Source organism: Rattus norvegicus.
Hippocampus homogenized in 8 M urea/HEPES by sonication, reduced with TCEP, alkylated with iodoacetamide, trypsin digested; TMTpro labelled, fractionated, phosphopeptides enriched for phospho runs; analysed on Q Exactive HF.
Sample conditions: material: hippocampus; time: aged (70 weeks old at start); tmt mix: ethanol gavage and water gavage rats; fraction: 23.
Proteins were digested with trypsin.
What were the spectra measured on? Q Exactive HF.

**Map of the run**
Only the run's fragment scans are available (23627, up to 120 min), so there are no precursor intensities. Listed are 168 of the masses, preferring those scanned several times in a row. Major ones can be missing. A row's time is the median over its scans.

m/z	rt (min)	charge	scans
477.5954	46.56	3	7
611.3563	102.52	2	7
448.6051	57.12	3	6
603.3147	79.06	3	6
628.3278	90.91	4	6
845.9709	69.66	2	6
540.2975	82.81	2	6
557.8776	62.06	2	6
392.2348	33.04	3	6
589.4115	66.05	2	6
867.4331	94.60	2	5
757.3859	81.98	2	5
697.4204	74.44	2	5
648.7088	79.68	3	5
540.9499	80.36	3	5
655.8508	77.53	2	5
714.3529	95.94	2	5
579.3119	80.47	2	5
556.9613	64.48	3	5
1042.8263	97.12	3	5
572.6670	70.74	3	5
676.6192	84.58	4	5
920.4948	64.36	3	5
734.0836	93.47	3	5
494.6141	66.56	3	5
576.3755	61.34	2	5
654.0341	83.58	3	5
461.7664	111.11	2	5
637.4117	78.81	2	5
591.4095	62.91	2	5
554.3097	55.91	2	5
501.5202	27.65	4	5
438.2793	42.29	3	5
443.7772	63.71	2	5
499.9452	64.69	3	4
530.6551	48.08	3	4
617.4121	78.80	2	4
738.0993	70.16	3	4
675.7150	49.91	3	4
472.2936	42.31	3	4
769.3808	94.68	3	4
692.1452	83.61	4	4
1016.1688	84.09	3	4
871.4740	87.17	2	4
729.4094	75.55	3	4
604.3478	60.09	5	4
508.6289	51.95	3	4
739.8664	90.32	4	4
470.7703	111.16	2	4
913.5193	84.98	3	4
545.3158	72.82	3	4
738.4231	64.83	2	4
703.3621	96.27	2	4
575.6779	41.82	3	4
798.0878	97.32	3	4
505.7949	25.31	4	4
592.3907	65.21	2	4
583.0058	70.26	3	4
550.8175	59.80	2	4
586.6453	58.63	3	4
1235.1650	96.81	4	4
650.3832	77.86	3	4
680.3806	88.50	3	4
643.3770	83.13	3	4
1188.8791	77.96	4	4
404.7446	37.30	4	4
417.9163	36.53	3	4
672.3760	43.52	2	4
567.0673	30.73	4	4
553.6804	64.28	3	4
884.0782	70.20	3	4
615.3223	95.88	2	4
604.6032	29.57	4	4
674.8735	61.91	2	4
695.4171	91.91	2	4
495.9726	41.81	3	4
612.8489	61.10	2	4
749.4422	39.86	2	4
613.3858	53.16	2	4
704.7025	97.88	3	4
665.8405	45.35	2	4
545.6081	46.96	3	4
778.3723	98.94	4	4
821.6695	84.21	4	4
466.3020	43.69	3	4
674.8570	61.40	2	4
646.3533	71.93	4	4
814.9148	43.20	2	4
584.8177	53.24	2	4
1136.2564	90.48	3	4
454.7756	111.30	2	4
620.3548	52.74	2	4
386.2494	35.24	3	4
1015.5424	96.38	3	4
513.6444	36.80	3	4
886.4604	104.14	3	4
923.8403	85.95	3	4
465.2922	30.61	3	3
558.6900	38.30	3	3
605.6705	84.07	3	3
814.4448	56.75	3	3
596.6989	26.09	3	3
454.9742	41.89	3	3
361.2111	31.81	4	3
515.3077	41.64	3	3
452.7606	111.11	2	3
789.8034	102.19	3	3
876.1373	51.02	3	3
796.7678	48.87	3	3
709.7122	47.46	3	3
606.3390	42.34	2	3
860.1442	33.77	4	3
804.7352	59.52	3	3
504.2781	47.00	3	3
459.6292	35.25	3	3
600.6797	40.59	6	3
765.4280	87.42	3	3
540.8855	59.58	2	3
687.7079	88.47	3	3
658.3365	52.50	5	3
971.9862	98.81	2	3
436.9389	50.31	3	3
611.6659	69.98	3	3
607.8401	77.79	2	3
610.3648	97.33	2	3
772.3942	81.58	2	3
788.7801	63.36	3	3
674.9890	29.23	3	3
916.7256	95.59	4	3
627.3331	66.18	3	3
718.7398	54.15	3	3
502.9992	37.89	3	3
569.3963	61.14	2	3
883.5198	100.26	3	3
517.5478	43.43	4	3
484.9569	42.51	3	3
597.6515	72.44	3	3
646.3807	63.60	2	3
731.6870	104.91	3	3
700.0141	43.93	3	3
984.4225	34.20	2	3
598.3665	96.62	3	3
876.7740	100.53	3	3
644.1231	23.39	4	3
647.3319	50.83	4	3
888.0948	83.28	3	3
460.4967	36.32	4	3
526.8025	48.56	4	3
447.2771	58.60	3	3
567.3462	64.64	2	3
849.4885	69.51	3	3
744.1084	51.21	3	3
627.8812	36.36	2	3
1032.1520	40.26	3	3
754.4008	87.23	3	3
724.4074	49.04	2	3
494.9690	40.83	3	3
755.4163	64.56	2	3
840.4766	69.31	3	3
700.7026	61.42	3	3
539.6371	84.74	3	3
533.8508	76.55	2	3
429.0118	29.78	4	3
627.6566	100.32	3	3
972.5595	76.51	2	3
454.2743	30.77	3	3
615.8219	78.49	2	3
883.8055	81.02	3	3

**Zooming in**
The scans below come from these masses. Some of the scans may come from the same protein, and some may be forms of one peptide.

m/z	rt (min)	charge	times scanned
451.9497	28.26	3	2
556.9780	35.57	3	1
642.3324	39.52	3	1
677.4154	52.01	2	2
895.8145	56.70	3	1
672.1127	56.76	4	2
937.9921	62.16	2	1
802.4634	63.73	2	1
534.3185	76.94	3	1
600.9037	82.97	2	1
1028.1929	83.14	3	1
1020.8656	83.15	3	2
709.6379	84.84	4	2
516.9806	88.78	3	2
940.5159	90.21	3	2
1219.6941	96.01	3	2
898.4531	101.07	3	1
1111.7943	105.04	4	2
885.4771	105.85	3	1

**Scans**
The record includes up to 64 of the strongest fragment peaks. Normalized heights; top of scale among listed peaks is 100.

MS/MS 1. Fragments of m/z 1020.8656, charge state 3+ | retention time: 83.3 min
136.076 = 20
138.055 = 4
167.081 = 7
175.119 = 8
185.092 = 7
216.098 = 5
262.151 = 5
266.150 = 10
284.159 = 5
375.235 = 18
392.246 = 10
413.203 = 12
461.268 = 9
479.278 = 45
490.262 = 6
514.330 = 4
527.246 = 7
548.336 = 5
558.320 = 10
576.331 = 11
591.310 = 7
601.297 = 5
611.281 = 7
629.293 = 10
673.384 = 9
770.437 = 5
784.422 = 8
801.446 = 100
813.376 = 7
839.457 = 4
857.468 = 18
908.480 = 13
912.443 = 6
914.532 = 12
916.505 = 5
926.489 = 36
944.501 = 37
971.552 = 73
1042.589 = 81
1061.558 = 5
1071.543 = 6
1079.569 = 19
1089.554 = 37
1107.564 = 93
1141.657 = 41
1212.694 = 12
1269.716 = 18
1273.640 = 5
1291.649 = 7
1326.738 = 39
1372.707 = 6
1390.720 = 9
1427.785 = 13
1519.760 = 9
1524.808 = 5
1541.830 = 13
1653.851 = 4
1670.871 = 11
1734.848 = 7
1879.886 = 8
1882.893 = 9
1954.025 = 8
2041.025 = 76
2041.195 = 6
Peak annotations:
y1 175.119
y2 262.151
y3 375.235
y4 490.262
y5 591.310
y7 801.446
y8 914.532
y9 971.552
y10 1042.589
y11 1141.657
y12 1212.694
y13 1269.716
y14 1326.738
y15 1427.785
y16 1541.830
y17 1670.871
y20 1954.025
b1 392.246
b2 479.278
b3 576.331
b4 673.384
b5 770.437
b6 857.468
b7 944.501
b8 1107.564
b10 1291.649
b11 1390.720
b12 1519.760
b14 1734.848
y7-NH3 784.422
y16-NH3 1524.808
y17-NH3 1653.851
b2-H2O 461.268
b3-H2O 558.320
b6-H2O 839.457
b7-H2O 926.489
b8-H2O 1089.554
b10-H2O 1273.640
b11-H2O 1372.707
a3 548.336
a7 916.505
a8 1079.569
int(SP-H2O) 167.081
int(SP) 185.092
int(NT) 216.098
int(PSV-H2O) 266.150
int(PSV) 284.159
int(PSVE) 413.203
int(PSVEN) 527.246
int(PPPSSY) 629.293
immonium Y 136.076
Shortlist:
- (tmtpro)-SSPPPSSYPSVENTGGAVAGLPLTDLSR (confidence 99%)
Source protein: NADH:ubiquinone oxidoreductase subunit V3 (Ndufv3, G3V644)

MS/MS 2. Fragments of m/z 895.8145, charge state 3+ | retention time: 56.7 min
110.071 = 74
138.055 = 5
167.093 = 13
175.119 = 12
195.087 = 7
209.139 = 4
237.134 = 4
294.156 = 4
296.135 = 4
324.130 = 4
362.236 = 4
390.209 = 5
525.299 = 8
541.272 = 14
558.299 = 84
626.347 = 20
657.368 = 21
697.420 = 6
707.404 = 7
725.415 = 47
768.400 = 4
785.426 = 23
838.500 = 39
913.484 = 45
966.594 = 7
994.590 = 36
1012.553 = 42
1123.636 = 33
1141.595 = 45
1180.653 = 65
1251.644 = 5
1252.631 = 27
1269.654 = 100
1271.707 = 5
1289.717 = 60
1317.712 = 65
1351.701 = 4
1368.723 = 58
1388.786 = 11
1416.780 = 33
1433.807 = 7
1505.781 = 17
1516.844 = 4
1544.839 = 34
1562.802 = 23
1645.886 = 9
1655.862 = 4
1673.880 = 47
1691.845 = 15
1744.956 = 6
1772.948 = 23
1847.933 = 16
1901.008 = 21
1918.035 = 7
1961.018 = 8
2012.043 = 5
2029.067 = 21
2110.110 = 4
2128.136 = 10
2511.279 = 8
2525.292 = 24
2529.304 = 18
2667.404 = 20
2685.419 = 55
Peak annotations:
y1 175.119
y3 390.209
y5 558.299
y6 657.368
y7 785.426
y8 913.484
y9 1012.553
y10 1141.595
y11 1269.654
y12 1368.723
y13 1505.781
y14 1562.802
y15 1691.845
y17 1847.933
y18 1961.018
b1 362.236
b2 525.299
b3 626.347
b4 725.415
b5 838.500
b7 994.590
b8 1123.636
b9 1180.653
b10 1317.712
b11 1416.780
b12 1544.839
b13 1673.880
b14 1772.948
b15 1901.008
b16 2029.067
b17 2128.136
y5-NH3 541.272
y7-NH3 768.400
y11-H2O 1251.644
y11-NH3 1252.631
y12-NH3 1351.701
b4-H2O 707.404
b13-H2O 1655.862
b16-NH3 2012.043
b17-H2O 2110.110
a4 697.420
a7 966.594
a10 1289.717
a11 1388.786
a12 1516.844
a13 1645.886
a14 1744.956
parent 2685.419
int(GH-CO) 167.093
int(GH) 195.087
int(HV-CO) 209.139
int(HV) 237.134
int(GHV) 294.156
int(EGH) 324.130
immonium H 110.071
Shortlist:
- (tmtpro)-GYTVLGVEGHVQEVQQVPASQR (confidence 99%)
Source protein: Fatty acid synthase (Fasn, P12785)

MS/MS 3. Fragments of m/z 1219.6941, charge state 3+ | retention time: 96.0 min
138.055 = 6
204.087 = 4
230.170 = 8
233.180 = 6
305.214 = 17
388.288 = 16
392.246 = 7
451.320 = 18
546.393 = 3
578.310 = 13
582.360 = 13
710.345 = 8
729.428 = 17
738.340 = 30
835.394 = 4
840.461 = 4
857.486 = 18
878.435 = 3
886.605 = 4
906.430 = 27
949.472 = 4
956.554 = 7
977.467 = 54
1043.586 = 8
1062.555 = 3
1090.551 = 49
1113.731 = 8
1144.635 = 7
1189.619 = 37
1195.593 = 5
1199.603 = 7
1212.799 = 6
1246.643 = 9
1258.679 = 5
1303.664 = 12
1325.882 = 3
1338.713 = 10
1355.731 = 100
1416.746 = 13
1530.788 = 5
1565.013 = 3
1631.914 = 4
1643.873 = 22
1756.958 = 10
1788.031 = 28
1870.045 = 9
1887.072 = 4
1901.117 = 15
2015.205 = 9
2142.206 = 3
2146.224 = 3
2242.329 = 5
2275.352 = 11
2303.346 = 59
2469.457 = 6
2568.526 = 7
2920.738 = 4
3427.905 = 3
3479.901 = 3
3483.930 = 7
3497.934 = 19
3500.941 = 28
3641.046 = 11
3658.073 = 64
Peak annotations:
y1 451.320
y2 582.360
y3 729.428
y4 857.486
y5 956.554
y6 1043.586
y7 1144.635
y8 1258.679
y9 1355.731
y10 1788.031
y11 1901.117
b1 392.246
b3 578.310
b4 738.340
b5 835.394
b6 906.430
b7 977.467
b8 1090.551
b9 1189.619
b10 1246.643
b11 1303.664
b12 1416.746
b13 1530.788
b14 1643.873
b15 1756.958
b16 1870.045
y4-NH3 840.461
y9-NH3 1338.713
a4 710.345
a6 878.435
a7 949.472
a8 1062.555
int(LK(tmtpro)) 546.393
tag ion 305.214
Shortlist:
- (tmtpro)-SGEC(cam)PAAIVGGINLLLK(tmtpro)PNTSVQFMK(tmtpro) (confidence 99%)
Source protein: Fatty acid synthase (Fasn, P12785)

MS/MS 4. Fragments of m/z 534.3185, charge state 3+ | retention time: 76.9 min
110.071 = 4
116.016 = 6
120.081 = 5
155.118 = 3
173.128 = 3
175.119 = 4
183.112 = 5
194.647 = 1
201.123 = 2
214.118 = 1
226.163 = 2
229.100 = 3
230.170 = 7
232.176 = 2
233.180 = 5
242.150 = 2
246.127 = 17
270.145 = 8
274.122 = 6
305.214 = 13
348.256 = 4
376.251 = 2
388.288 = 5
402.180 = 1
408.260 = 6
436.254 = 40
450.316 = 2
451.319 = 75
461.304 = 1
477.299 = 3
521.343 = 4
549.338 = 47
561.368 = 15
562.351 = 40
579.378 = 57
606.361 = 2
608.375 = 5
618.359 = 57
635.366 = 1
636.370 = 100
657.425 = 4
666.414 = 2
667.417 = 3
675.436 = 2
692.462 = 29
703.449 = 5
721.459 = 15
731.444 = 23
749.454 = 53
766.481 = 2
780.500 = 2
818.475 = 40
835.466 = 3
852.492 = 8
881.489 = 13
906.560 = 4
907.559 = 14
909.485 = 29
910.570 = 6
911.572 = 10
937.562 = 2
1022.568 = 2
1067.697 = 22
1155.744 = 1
Peak annotations:
y1 451.319
y1^2+ 226.163
y2 579.378
y3 692.462
y4 852.492
b1 436.254
b2 549.338
b3 636.370
b4 749.454
b5 909.485
b6 1022.568
y2-H2O 561.368
y2-NH3 562.351
y3-NH3 675.436
y4-NH3 835.466
b3-H2O 618.359
b4-H2O 731.444
a1 408.260
a2 521.343
a3 608.375
a4 721.459
a5 881.489
int(IS-CO) 173.128
int(IS-H2O) 183.112
int(IS) 201.123
int(LQ) 242.150
int(LC(cam)-CO) 246.127
int(LC(cam)) 274.122
int(C(cam)LQ) 402.180
tag ion 305.214
Shortlist:
- (tmtpro)-MISLC(cam)LQK(tmtpro) (confidence 99%)
Source protein: Serine/threonine-protein kinase OSR1 (Oxsr1, A0A8I5ZNK2)

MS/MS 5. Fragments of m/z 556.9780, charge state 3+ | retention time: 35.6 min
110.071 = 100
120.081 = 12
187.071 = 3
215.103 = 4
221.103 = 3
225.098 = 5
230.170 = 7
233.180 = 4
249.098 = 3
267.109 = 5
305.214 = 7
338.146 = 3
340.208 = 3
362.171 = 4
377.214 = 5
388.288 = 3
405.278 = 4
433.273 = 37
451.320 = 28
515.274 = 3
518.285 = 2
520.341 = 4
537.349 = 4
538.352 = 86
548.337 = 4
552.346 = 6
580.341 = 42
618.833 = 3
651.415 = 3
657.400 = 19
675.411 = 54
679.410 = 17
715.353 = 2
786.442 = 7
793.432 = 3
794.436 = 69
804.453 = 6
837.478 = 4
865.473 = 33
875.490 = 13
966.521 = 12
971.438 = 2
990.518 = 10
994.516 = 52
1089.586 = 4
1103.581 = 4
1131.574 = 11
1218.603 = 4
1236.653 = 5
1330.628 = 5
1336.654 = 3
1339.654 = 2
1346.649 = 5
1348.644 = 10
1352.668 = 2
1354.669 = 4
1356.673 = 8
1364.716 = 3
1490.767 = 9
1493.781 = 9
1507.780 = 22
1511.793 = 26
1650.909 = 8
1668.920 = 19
Peak annotations:
y1 451.320
y2 538.352
y3 675.411
y4 804.453
y5 875.490
y6 990.518
y7 1089.586
y8 1236.653
y8^2+ 618.833
b1 433.273
b2 580.341
b3 679.410
b4 794.436
b5 865.473
b6 994.516
b7 1131.574
b8 1218.603
y2-H2O 520.341
y3-H2O 657.400
y4-H2O 786.442
a1 405.278
a2 552.346
a3 651.415
a5 837.478
a6 966.521
a7 1103.581
parent 1668.920
int(DA) 187.071
int(VD) 215.103
int(HS) 225.098
int(EH-H2O) 249.098
int(EH) 267.109
int(AEH) 338.146
int(FVD) 362.171
immonium H 110.071
immonium F 120.081
tag ion 305.214
Shortlist:
- (tmtpro)-QFVDAEHSK(tmtpro) (confidence 99%)
Source protein: Fatty acid synthase (Fasn, P12785)

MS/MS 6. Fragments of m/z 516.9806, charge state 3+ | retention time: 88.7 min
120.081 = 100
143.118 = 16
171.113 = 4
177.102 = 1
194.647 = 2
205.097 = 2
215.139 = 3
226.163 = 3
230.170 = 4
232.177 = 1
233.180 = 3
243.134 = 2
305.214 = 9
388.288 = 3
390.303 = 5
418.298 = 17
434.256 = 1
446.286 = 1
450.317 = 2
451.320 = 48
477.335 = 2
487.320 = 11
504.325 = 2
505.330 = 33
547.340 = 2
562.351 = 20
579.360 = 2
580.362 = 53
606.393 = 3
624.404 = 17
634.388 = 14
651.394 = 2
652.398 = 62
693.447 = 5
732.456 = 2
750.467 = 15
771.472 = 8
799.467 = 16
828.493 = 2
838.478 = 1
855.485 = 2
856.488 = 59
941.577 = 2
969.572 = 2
Peak annotations:
y1 451.320
y1^2+ 226.163
y2 580.362
y3 693.447
y4 750.467
b1 418.298
b2 505.330
b3 652.398
b4 799.467
b5 856.488
b6 969.572
y2-H2O 562.351
y4-H2O 732.456
b2-H2O 487.320
b3-H2O 634.388
b5-H2O 838.478
a1 390.303
a2 477.335
a3 624.404
a4 771.472
a5 828.493
a6 941.577
int(GL-CO) 143.118
int(GL) 171.113
int(FG-CO) 177.102
int(FG) 205.097
int(LE-CO) 215.139
int(LE) 243.134
immonium F 120.081
tag ion 305.214
Shortlist:
- (tmtpro)-LSFFGLEK(tmtpro) (confidence 99%)
Source protein: Solute carrier family 39 member 10 (Slc39a10, D4A517)

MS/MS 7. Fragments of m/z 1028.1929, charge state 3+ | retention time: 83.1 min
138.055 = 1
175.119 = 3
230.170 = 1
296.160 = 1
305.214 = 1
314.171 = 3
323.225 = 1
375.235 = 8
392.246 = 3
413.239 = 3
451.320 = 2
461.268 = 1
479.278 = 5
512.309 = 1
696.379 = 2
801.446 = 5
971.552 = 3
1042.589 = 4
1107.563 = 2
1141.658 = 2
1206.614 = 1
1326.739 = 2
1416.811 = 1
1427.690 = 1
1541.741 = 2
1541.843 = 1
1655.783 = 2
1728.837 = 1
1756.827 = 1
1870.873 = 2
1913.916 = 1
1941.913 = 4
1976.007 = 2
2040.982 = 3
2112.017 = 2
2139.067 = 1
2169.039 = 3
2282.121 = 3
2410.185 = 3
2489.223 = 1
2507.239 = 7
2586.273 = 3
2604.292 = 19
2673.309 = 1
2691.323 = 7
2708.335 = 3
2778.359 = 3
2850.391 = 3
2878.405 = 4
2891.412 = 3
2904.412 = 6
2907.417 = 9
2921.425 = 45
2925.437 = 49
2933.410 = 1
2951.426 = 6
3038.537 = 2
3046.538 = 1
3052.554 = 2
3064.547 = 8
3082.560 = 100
Against scan 1, the neutral mass is about 21.98 Da heavier. Recurring here: that scan's b8, y1, y3, y7, y9, y10, y11 and y14. Moved by the same mass: that scan's b12 to 1541.741, b14 to 1756.827, y20 to 1976.007.
Peak annotations:
y1 175.119
y3 375.235
y5^2+ 296.160
y7 801.446
y9 971.552
y10 1042.589
y11 1141.658
y14 1326.739
y20 1976.007
y21 2139.067
y24 2410.185
y25 2507.239
y26 2604.292
y27 2691.323
b1 392.246
b2 479.278
b8 1107.563
b12 1541.741
b13 1655.783
b14 1756.827
b16 1870.873
b17 1941.913
b18 2040.982
b19 2112.017
b20 2169.039
b21 2282.121
b25 2708.335
y25-H2O 2489.223
y26-H2O 2586.273
y27-H2O 2673.309
b2-H2O 461.268
b27-NH3 2891.412
a14 1728.837
a17 1913.916
parent 3082.560
tag ion 305.214
Shortlist:
- (tmtpro)-SSPPPSSYPSVENTGGAVAGLPLTDLSR with a sodium ion in place of a proton (+21.982 Da) (unlocalised) (confidence 90%)
Source protein: NADH:ubiquinone oxidoreductase subunit V3 (Ndufv3, G3V644)

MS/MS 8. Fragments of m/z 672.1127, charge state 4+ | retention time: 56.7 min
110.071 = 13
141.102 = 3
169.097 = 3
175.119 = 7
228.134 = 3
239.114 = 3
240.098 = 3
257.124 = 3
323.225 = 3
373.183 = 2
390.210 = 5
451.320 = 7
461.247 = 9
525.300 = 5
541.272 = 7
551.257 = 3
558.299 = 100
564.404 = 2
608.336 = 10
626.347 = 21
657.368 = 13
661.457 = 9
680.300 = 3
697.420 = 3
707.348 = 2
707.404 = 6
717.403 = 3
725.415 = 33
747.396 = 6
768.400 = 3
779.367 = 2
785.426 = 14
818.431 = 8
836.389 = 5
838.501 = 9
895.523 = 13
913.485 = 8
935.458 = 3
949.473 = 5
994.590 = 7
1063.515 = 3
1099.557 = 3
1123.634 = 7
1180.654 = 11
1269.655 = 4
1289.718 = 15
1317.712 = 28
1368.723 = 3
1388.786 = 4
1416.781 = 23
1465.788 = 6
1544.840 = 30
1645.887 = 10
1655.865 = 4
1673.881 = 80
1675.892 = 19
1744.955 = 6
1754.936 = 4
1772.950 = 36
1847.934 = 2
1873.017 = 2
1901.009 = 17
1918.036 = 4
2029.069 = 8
Same neutral mass as scan 2, at another charge and at about the same time. Shared peaks include scan 2's y3, y5, y6, y7, y8, y11, y12 and y17.
Peak annotations:
y1 175.119
y3 390.210
y4 461.247
y5 558.299
y6 657.368
y7 785.426
y8 913.485
y11 1269.655
y12 1368.723
y17 1847.934
b2 525.300
b3 626.347
b4 725.415
b5 838.501
b6 895.523
b7 994.590
b8 1123.634
b9 1180.654
b10 1317.712
b11 1416.781
b12 1544.840
b13 1673.881
b14 1772.950
b15 1901.009
b16 2029.069
y3-NH3 373.183
y5-NH3 541.272
y7-NH3 768.400
b3-H2O 608.336
b4-H2O 707.404
b13-H2O 1655.865
b14-H2O 1754.936
a4 697.420
a10 1289.718
a11 1388.786
a13 1645.887
a14 1744.955
a15 1873.017
int(PA-CO) 141.102
int(PA) 169.097
int(VQ) 228.134
int(QQ) 257.124
immonium H 110.071
Shortlist:
- (tmtpro)-GYTVLGVEGHVQEVQQVPASQR (confidence 99%)
Source protein: Fatty acid synthase (Fasn, P12785)

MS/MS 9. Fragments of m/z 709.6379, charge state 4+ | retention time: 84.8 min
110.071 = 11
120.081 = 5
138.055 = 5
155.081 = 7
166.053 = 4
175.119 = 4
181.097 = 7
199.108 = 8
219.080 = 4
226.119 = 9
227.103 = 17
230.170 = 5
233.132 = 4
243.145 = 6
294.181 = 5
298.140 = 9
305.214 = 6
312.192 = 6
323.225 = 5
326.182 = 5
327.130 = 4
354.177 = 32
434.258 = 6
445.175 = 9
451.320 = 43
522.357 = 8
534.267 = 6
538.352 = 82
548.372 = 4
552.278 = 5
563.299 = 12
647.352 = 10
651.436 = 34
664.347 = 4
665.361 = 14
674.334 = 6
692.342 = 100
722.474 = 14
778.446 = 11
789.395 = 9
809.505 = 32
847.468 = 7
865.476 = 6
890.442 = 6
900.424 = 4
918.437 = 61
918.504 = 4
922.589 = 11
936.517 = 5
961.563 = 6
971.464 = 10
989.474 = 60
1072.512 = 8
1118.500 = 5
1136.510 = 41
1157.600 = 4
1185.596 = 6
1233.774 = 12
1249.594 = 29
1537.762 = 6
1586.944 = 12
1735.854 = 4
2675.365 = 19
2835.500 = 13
Peak annotations:
y1 451.320
y2 538.352
y3 651.436
y4 722.474
y5 809.505
y6 922.589
y9 1233.774
y13 1586.944
b1 434.258
b2 563.299
b3 692.342
b4 789.395
b5 918.437
b6 989.474
b7 1136.510
b8 1249.594
b3-H2O 674.334
b5-H2O 900.424
b6-H2O 971.464
b7-CH4SO 1072.512
b7-H2O 1118.500
b8-CH4SO 1185.596
a3 664.347
a5 890.442
int(PG) 155.081
int(PT-H2O) 181.097
int(PT) 199.108
int(AM(ox)) 219.080
int(QP) 226.119
int(EP) 227.103
int(PTL-H2O) 294.181
int(PEA) 298.140
int(PTL) 312.192
int(PGAQ) 354.177
int(PEAM(ox)) 445.175
int(PGAQPT) 552.278
tag ion 305.214
Shortlist:
- (tmtpro)-EEEPEAM(ox)LPGAQPTLISAISK(tmtpro) (confidence 99%)
Source protein: Fatty acid synthase (Fasn, P12785)

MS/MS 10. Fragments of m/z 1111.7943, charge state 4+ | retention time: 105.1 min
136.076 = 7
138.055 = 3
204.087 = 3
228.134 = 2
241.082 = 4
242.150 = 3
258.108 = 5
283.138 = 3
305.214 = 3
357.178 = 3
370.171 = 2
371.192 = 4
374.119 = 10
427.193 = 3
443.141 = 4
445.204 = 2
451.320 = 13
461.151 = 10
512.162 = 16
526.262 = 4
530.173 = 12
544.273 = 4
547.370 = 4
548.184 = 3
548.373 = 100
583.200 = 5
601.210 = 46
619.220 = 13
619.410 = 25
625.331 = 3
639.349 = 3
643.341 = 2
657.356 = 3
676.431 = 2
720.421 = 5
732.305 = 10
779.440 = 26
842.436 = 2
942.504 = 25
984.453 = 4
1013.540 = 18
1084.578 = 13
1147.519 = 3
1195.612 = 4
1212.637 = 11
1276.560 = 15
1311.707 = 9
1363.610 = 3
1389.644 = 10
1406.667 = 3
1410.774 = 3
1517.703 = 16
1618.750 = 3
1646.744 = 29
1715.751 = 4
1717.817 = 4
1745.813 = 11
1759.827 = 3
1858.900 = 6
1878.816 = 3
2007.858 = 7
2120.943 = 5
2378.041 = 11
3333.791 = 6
Peak annotations:
y1 451.320
y2 548.373
y3 619.410
y4 779.440
y5 942.504
y6 1013.540
y7 1084.578
y8 1212.637
y9 1311.707
y10 1410.774
b3 374.119
b4 461.151
b5 548.184
b6 619.220
b7 732.305
b15 1715.751
b16 1878.816
b17 2007.858
b18 2120.943
b20 2378.041
b28^2+ 1517.703
y8-NH3 1195.612
b2-H2O 241.082
b4-H2O 443.141
b5-H2O 530.173
b6-H2O 601.210
int(IN) 228.134
int(LQ) 242.150
int(QE) 258.108
int(QEV) 357.178
int(ELQ) 371.192
immonium Y 136.076
tag ion 305.214
Shortlist:
- (ac)-SEDSSALPWSINRDDYELQEVIGSGATAVVQAAYC(cam)APK(tmtpro) (confidence 99%)
Source protein: Serine/threonine-protein kinase OSR1 (Oxsr1, A0A8I5ZNK2)

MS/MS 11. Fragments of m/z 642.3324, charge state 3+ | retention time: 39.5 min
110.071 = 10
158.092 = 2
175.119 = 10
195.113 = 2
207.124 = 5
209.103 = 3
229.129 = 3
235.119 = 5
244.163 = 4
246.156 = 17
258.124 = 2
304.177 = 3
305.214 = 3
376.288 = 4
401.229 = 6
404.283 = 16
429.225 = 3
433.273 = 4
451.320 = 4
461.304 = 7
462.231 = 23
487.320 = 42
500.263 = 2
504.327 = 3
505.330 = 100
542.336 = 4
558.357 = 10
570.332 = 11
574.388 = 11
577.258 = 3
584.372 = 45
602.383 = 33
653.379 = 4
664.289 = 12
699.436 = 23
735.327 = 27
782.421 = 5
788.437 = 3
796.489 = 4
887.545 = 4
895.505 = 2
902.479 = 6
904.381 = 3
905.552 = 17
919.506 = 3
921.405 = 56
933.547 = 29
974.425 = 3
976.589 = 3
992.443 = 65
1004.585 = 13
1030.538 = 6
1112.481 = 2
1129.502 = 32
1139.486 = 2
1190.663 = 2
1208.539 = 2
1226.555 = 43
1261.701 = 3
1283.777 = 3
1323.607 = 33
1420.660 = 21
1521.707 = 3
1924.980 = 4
Peak annotations:
y1 175.119
y2 246.156
y4 462.231
y5 577.258
y6 664.289
y7 735.327
y8 921.405
y9 992.443
y10 1129.502
y11 1226.555
y12 1323.607
y13 1420.660
y14 1521.707
b1 404.283
b2 505.330
b3 602.383
b4 699.436
b5 796.489
b6 933.547
b7 1004.585
b8 1190.663
b9 1261.701
y1-NH3 158.092
y2-NH3 229.129
y8-NH3 904.381
y9-H2O 974.425
y10-NH3 1112.481
y11-H2O 1208.539
b2-H2O 487.320
b3-H2O 584.372
a1 376.288
a3 574.388
a6 905.552
a7 976.589
parent 1924.980
int(PP) 195.113
int(PH-CO) 207.124
int(HA) 209.103
int(PH) 235.119
int(AW) 258.124
int(PPPH) 429.225
int(PPPHA) 500.263
immonium H 110.071
tag ion 305.214
Shortlist:
- (tmtpro)-VTPPPHAWASDSEAR (confidence 99%)
Source protein: NADH:ubiquinone oxidoreductase subunit V3 (Ndufv3, G3V644)
Likely also present: (tmtpro)-QHAFNQLESDK(tmtpro) (3+, m/z 642.35): y1 451.320, b2 570.332, y3 653.379, y4 782.421, b4 788.437, y5 895.505, b5 902.479, b6 1030.538

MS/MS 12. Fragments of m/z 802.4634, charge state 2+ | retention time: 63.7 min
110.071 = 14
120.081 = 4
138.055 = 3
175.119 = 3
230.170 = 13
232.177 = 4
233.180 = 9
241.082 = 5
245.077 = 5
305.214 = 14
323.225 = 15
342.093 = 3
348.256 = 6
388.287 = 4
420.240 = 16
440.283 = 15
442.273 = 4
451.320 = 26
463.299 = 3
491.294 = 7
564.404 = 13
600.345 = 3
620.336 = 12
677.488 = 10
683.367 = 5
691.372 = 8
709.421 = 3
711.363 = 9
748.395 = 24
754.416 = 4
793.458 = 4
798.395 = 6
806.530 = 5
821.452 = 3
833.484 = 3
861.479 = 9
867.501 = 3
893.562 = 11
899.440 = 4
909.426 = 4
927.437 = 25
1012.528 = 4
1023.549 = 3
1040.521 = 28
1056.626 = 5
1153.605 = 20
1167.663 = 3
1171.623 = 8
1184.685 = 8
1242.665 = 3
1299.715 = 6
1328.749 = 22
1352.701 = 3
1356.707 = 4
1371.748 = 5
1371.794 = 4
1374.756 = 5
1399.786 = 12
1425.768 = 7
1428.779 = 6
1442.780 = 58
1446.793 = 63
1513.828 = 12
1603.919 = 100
Peak annotations:
y1 451.320
y2 564.404
y3 677.488
y4 806.530
y5 893.562
y6 1056.626
y7 1184.685
b1 420.240
b3 711.363
b4 798.395
b5 927.437
b6 1040.521
b7 1153.605
y7-NH3 1167.663
b5-H2O 909.426
a3 683.367
a5 899.440
a6 1012.528
parent-H2O^2+ 793.458
parent 1603.919
tag ion 305.214
Shortlist:
- (tmtpro)-DQYSELLK(tmtpro) (confidence 99%)
Source protein: Ecotropic viral integration site 5 (Evi5, A0A8I5ZM01)

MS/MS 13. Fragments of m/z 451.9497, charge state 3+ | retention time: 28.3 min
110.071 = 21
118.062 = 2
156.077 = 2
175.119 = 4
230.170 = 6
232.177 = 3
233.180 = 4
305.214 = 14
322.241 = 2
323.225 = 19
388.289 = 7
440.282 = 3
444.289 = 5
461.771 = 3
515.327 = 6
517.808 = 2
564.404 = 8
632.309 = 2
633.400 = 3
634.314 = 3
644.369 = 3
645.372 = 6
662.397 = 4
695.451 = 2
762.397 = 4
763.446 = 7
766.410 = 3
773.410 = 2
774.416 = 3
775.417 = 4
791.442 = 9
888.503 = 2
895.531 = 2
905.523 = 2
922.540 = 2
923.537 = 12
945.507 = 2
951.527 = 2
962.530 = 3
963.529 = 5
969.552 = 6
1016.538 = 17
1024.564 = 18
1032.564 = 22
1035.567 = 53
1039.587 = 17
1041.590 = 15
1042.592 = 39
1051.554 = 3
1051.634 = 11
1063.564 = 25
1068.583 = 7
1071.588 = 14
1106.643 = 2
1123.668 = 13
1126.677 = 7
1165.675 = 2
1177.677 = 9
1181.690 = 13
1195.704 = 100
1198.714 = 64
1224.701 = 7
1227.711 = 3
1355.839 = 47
Peak annotations:
y2 564.404
b5-NH3 773.410
tag ion 305.214
Shortlist:
- (tmtpro)-ATQQGLK(tmtpro) (confidence 60%)
Source protein: Fatty acid synthase (Fasn, P12785), if the peptide is right

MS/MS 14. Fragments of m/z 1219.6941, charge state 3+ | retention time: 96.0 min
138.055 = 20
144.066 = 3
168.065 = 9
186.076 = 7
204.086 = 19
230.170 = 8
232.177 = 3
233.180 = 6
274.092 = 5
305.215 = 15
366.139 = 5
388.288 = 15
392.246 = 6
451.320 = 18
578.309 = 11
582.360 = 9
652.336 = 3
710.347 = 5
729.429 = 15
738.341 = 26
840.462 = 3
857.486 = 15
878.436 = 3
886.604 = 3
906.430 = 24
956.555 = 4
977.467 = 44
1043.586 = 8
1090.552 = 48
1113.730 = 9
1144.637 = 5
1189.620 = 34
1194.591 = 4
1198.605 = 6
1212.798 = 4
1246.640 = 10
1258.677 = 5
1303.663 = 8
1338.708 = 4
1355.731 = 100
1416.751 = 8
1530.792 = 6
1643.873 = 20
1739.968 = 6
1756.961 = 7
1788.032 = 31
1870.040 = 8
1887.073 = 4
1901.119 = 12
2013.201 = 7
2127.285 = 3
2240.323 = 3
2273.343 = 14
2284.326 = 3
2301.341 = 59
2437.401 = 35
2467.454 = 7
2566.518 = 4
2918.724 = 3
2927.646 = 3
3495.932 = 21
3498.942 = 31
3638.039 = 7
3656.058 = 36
Same precursor as scan 3 and at about the same time. Recurring here: scan 3's y4, y5, y6, y7, y8, y9, y10 and y11.
Peak annotations:
y1 451.320
y2 582.360
y3 729.429
y4 857.486
y5 956.555
y6 1043.586
y7 1144.637
y8 1258.677
y9 1355.731
y10 1788.032
y11 1901.119
y13 2127.285
b1 392.246
b3 578.309
b4 738.341
b6 906.430
b7 977.467
b8 1090.552
b9 1189.620
b10 1246.640
b11 1303.663
b12 1416.751
b13 1530.792
b14 1643.873
b15 1756.961
b16 1870.040
y4-NH3 840.462
y9-NH3 1338.708
b17-H2O 2284.326
a4 710.347
a6 878.436
tag ion 305.215
Shortlist:
- (tmtpro)-SGEC(cam)PAAIVGGINLLLK(tmtpro)PNTSVQFMK(tmtpro) (confidence 99%)
Source protein: Fatty acid synthase (Fasn, P12785)

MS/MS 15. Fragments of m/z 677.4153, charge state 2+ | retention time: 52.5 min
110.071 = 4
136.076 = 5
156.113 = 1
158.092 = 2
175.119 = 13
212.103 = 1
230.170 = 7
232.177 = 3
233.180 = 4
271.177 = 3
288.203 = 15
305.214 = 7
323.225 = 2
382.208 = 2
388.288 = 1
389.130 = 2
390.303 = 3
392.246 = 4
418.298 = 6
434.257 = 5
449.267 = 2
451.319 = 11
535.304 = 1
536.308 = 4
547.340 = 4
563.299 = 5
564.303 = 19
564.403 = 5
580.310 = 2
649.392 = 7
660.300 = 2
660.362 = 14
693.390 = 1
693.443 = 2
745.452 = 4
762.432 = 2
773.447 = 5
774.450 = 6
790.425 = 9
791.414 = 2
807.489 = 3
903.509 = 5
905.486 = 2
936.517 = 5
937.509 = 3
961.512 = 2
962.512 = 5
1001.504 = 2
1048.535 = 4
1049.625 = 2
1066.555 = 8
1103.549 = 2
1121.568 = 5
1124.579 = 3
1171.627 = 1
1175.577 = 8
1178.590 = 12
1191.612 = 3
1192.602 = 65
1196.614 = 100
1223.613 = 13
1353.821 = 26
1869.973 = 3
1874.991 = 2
Peak annotations:
y1 451.319
y2 564.403
y5 807.489
b1 418.298
b2 547.340
b5 790.425
b6 903.509
a1 390.303
a5 762.432
parent 1353.821
tag ion 305.214
Shortlist:
- (tmtpro)-LEGADIK(tmtpro) (confidence 80%)
Source protein: Myb-binding protein 1A (Mybbp1a, O35821), if the peptide is right
Likely also present: (tmtpro)-SGPNIYELR (2+, m/z 676.88): y1 175.119, y2 288.203, b2 449.267, y4 580.310, b4 660.362, y5 693.390, b5 773.447, y8 961.512

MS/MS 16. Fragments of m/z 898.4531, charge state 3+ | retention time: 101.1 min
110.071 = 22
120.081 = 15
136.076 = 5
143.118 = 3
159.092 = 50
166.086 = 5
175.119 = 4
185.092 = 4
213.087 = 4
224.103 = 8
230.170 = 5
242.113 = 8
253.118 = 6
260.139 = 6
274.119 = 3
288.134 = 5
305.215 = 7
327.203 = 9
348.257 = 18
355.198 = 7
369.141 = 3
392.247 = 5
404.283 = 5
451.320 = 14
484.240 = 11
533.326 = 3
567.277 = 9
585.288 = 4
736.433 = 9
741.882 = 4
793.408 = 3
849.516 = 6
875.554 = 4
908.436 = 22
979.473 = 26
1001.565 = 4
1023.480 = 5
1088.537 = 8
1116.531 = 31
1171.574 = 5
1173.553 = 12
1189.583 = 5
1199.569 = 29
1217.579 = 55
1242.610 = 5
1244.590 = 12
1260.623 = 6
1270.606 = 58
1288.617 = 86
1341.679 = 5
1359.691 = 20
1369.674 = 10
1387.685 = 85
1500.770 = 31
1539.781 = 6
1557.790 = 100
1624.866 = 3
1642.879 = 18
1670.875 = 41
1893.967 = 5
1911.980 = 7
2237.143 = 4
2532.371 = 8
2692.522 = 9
Peak annotations:
y1 166.086
y2 253.118
y9 1023.480
b1 404.283
b2 533.326
b4 793.408
b5 908.436
b6 979.473
b7 1116.531
b8 1217.579
b9 1288.617
b10 1387.685
b11 1500.770
b12 1557.790
b13 1670.875
b16 1911.980
b8-H2O 1199.569
b9-H2O 1270.606
b10-H2O 1369.674
b11-H2O^2+ 741.882
b12-H2O 1539.781
b16-H2O 1893.967
b19-H2O 2237.143
a7 1088.537
a8 1189.583
a9 1260.623
a10 1359.691
a13 1642.879
int(PS) 185.092
int(PSG-H2O) 224.103
int(PSG) 242.113
int(TW-CO) 260.139
int(WS) 274.119
int(TW) 288.134
int(GLPS) 355.198
int(PSGLE) 484.240
int(PSGLET) 585.288
immonium H 110.071
immonium F 120.081
immonium W 159.092
tag ion 305.215
Shortlist:
- (tmtpro)-VEMEDAHTAVIGLPSGLETWSF (confidence 99%)
Source protein: Protein phosphatase 1A (Ppm1a, P20650)

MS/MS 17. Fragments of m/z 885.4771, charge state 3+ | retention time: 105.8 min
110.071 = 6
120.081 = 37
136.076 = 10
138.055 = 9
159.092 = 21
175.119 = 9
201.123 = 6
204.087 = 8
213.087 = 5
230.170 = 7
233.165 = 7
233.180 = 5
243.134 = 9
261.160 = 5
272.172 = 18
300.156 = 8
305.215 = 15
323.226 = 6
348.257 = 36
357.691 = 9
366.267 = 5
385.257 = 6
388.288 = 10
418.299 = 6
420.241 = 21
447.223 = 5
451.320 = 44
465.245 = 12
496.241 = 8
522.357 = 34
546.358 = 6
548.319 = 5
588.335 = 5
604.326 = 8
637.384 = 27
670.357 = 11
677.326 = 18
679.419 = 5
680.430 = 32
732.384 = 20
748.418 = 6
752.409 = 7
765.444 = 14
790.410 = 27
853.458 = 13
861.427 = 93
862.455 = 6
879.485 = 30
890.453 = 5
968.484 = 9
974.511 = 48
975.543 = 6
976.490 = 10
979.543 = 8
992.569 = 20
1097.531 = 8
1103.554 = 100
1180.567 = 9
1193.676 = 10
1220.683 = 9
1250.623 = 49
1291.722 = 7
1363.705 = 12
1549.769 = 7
Peak annotations:
y1 451.320
y2 522.357
y3 637.384
y4 765.444
y5 879.485
y6 992.569
y8 1220.683
y9 1291.722
b1 420.241
b3 604.326
b4 732.384
b5 861.427
b6 974.511
b7 1103.554
b8 1250.623
b9 1363.705
b11 1549.769
y4-NH3 748.418
y5-NH3 862.455
y6-NH3 975.543
int(FI-CO) 233.165
int(EL) 243.134
int(FI) 261.160
int(IAD) 300.156
int(FIAD) 447.223
immonium F 120.081
tag ion 305.215
Shortlist:
- (tmtpro)-DPSQELEFIADILNQDAK(tmtpro) (confidence 99%)
Source protein: Protein farnesyltransferase/geranylgeranyltransferase type-1 subunit alpha (Fnta, Q04631)

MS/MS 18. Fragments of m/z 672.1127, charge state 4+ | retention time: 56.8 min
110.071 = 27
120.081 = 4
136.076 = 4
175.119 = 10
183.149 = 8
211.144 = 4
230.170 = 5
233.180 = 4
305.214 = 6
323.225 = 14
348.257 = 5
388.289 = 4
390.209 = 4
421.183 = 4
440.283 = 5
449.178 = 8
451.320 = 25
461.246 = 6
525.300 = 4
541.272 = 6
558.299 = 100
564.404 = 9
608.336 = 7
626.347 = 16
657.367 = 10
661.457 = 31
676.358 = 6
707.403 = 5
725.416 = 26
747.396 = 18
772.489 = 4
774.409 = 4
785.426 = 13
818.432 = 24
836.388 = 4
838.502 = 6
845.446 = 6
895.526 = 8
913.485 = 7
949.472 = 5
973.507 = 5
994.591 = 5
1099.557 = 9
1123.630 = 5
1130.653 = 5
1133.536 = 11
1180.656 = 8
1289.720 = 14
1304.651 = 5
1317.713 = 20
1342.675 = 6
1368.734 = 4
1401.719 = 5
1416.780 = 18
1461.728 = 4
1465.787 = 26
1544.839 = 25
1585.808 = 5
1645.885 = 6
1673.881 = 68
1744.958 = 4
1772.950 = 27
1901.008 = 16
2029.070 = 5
The same precursor as scan 8 and at about the same time. The peaks in common include that scan's y1, y3, y4, y5, y6, y7, y8 and y12.
Peak annotations:
y1 175.119
y3 390.209
y4 461.246
y5 558.299
y6 657.367
y7 785.426
y8 913.485
y12 1368.734
b2 525.300
b3 626.347
b4 725.416
b5 838.502
b6 895.526
b7 994.591
b8 1123.630
b9 1180.656
b10 1317.713
b11 1416.780
b12 1544.839
b13 1673.881
b14 1772.950
b15 1901.008
b16 2029.070
y5-NH3 541.272
y12-NH3^2+ 676.358
b3-H2O 608.336
b4-H2O 707.403
a10 1289.720
a13 1645.885
a14 1744.958
immonium H 110.071
immonium Y 136.076
tag ion 305.214
Shortlist:
- (tmtpro)-GYTVLGVEGHVQEVQQVPASQR (confidence 99%)
Source protein: Fatty acid synthase (Fasn, P12785)

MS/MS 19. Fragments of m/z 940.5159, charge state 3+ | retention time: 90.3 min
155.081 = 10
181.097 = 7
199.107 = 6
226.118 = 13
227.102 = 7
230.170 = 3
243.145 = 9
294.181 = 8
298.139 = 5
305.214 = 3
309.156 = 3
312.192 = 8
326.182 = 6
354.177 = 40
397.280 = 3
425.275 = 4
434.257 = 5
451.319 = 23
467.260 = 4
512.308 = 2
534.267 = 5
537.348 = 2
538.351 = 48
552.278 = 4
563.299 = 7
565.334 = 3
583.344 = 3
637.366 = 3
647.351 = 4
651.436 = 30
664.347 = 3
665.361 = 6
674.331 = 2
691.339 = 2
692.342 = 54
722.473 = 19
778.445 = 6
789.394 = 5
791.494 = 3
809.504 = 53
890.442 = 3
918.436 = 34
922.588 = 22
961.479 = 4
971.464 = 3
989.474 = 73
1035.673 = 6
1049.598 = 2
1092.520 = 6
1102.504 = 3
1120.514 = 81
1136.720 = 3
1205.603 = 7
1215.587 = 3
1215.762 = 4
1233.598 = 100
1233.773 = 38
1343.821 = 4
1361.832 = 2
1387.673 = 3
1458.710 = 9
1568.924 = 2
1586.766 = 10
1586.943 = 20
Compared with scan 9, this peptide measures about 16.00 Da lighter. Recurring here: scan 9's y1, y2, y3, y4, y5, y6, y9 and y13. Moved by the same mass: scan 9's b7 to 1120.514, b8 to 1233.598.
Peak annotations:
y1 451.319
y2 538.351
y3 651.436
y4 722.473
y5 809.504
y6 922.588
y7 1035.673
y8 1136.720
y9 1233.773
y10 1361.832
y13 1586.943
b1 434.257
b2 563.299
b3 692.342
b4 789.394
b5 918.436
b6 989.474
b7 1120.514
b8 1233.598
b10 1387.673
b11 1458.710
b12 1586.766
y5-H2O 791.494
y9-H2O 1215.762
y10-H2O 1343.821
y13-H2O 1568.924
b3-H2O 674.331
b6-H2O 971.464
b7-H2O 1102.504
b8-H2O 1215.587
a3 664.347
a5 890.442
a6 961.479
a7 1092.520
a8 1205.603
int(PG) 155.081
int(PT-H2O) 181.097
int(PT) 199.107
int(QP) 226.118
int(EP) 227.102
int(PTL-H2O) 294.181
int(PEA) 298.139
int(PTL) 312.192
int(PGAQ) 354.177
int(PTLI) 425.275
int(PTLIS) 512.308
int(PGAQPT) 552.278
int(PTLISA) 583.344
tag ion 305.214
Shortlist:
- (tmtpro)-EEEPEAMLPGAQPTLISAISK(tmtpro) (confidence 99%)
Source protein: Fatty acid synthase (Fasn, P12785)

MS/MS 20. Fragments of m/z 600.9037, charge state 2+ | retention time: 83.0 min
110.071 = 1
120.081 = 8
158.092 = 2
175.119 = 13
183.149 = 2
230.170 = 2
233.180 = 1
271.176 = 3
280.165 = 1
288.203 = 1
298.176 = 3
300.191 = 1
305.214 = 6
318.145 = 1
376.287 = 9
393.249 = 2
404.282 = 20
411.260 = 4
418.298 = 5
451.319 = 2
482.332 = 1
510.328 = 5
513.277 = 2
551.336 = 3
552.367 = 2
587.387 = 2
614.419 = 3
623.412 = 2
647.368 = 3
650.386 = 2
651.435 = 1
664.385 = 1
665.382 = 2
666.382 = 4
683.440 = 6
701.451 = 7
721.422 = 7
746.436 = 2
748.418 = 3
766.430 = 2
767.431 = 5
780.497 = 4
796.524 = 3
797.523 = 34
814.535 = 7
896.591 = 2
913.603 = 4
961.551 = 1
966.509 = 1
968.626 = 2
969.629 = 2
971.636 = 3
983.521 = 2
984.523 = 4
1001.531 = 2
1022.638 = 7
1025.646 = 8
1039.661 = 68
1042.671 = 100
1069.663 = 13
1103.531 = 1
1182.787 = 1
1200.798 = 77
Peak annotations:
y1 175.119
y2 288.203
y5 587.387
y7 797.523
b1 404.282
b3 614.419
b4 701.451
b5 814.535
b6 913.603
y1-NH3 158.092
y2-NH3 271.176
y7-NH3 780.497
b4-H2O 683.440
b5-H2O 796.524
a1 376.287
parent 1200.798
int(PIS-H2O) 280.165
int(PIS) 298.176
int(SLV) 300.191
int(PISL) 411.260
int(PISLV) 510.328
int(PISLVL) 623.412
tag ion 305.214
Shortlist:
- (tmtpro)-VPISLVLR (confidence 99%)
Source protein: Serine/threonine-protein kinase OSR1 (Oxsr1, A0A8I5ZNK2)

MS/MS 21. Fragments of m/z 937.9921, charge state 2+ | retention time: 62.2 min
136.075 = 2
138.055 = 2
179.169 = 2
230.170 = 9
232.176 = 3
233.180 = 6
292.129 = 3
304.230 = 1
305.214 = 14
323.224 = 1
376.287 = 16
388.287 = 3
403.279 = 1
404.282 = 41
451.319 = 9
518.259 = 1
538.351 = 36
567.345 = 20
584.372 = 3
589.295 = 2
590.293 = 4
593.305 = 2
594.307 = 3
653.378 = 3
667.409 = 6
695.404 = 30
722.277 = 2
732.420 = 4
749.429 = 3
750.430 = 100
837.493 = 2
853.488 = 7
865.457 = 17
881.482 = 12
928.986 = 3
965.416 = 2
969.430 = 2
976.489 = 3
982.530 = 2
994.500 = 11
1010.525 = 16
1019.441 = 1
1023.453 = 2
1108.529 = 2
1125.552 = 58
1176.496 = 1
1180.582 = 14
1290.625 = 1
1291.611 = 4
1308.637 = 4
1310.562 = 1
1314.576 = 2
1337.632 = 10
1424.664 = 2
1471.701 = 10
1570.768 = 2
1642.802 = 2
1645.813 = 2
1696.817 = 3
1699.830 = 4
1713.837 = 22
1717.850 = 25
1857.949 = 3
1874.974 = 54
Peak annotations:
y1 451.319
y2 538.351
y3 653.378
y4 750.430
y5 865.457
y6 994.500
y7 1180.582
y8 1308.637
y9 1471.701
b1 404.282
b2 567.345
b3 695.404
b4 881.482
b5 1010.525
b6 1125.552
b8 1337.632
b9 1424.664
y4-H2O 732.420
y6-H2O 976.489
y8-H2O 1290.625
y8-NH3 1291.611
b6-NH3 1108.529
a1 376.287
a3 667.409
a4 853.488
a5 982.530
parent-H2O^2+ 928.986
parent 1874.974
int(YQ) 292.129
immonium Y 136.075
tag ion 305.214
Shortlist:
- (tmtpro)-VYQWEDPDSK(tmtpro) (confidence 99%)
Source protein: Fatty acid synthase (Fasn, P12785)

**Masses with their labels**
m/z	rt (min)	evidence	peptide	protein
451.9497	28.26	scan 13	(tmtpro)-ATQQGLK(tmtpro) (uncertain)	Fasn, if the peptide is right
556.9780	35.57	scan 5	(tmtpro)-QFVDAEHSK(tmtpro)	Fasn
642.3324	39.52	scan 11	(tmtpro)-VTPPPHAWASDSEAR	Ndufv3
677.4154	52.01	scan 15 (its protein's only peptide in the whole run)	(tmtpro)-LEGADIK(tmtpro) (uncertain)	Mybbp1a, if the peptide is right (rests on one peptide)
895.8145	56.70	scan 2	(tmtpro)-GYTVLGVEGHVQEVQQVPASQR	Fasn
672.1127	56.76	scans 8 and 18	(tmtpro)-GYTVLGVEGHVQEVQQVPASQR	Fasn
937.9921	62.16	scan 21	(tmtpro)-VYQWEDPDSK(tmtpro)	Fasn
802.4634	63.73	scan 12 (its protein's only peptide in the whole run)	(tmtpro)-DQYSELLK(tmtpro)	Evi5 (rests on one peptide)
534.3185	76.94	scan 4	(tmtpro)-MISLC(cam)LQK(tmtpro)	Oxsr1
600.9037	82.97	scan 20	(tmtpro)-VPISLVLR	Oxsr1
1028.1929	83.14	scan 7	(tmtpro)-SSPPPSSYPSVENTGGAVAGLPLTDLSR with a sodium ion in place of a proton (+21.982 Da); the site is not settled	Ndufv3
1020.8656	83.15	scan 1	(tmtpro)-SSPPPSSYPSVENTGGAVAGLPLTDLSR	Ndufv3
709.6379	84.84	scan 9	(tmtpro)-EEEPEAM(ox)LPGAQPTLISAISK(tmtpro)	Fasn
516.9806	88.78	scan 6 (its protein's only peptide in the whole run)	(tmtpro)-LSFFGLEK(tmtpro)	Slc39a10 (rests on one peptide)
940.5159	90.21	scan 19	(tmtpro)-EEEPEAMLPGAQPTLISAISK(tmtpro)	Fasn
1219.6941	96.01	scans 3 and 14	(tmtpro)-SGEC(cam)PAAIVGGINLLLK(tmtpro)PNTSVQFMK(tmtpro)	Fasn
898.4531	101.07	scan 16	(tmtpro)-VEMEDAHTAVIGLPSGLETWSF	Ppm1a
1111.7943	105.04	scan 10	(ac)-SEDSSALPWSINRDDYELQEVIGSGATAVVQAAYC(cam)APK(tmtpro)	Oxsr1
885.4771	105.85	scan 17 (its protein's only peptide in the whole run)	(tmtpro)-DPSQELEFIADILNQDAK(tmtpro)	Fnta (rests on one peptide)

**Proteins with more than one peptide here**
- Scans 1, 7 and 11: 2 peptides of NADH:ubiquinone oxidoreductase subunit V3 (Ndufv3, G3V644). These scans cover residues 80-107 and 117-131 of its 458 residues.
- Scans 2, 3, 5, 8, 9, 14, 18, 19 and 21: 5 peptides of Fatty acid synthase (Fasn, P12785). These scans cover residues 177-202, 469-490, 958-967, 1852-1872 and 2368-2376 of its 2505 residues. Scan 13 may belong here too.
- Scans 4, 10 and 20: 3 peptides of Serine/threonine-protein kinase OSR1 (Oxsr1, A0A8I5ZNK2). These scans cover residues 2-39, 267-274 and 433-440 of its 528 residues.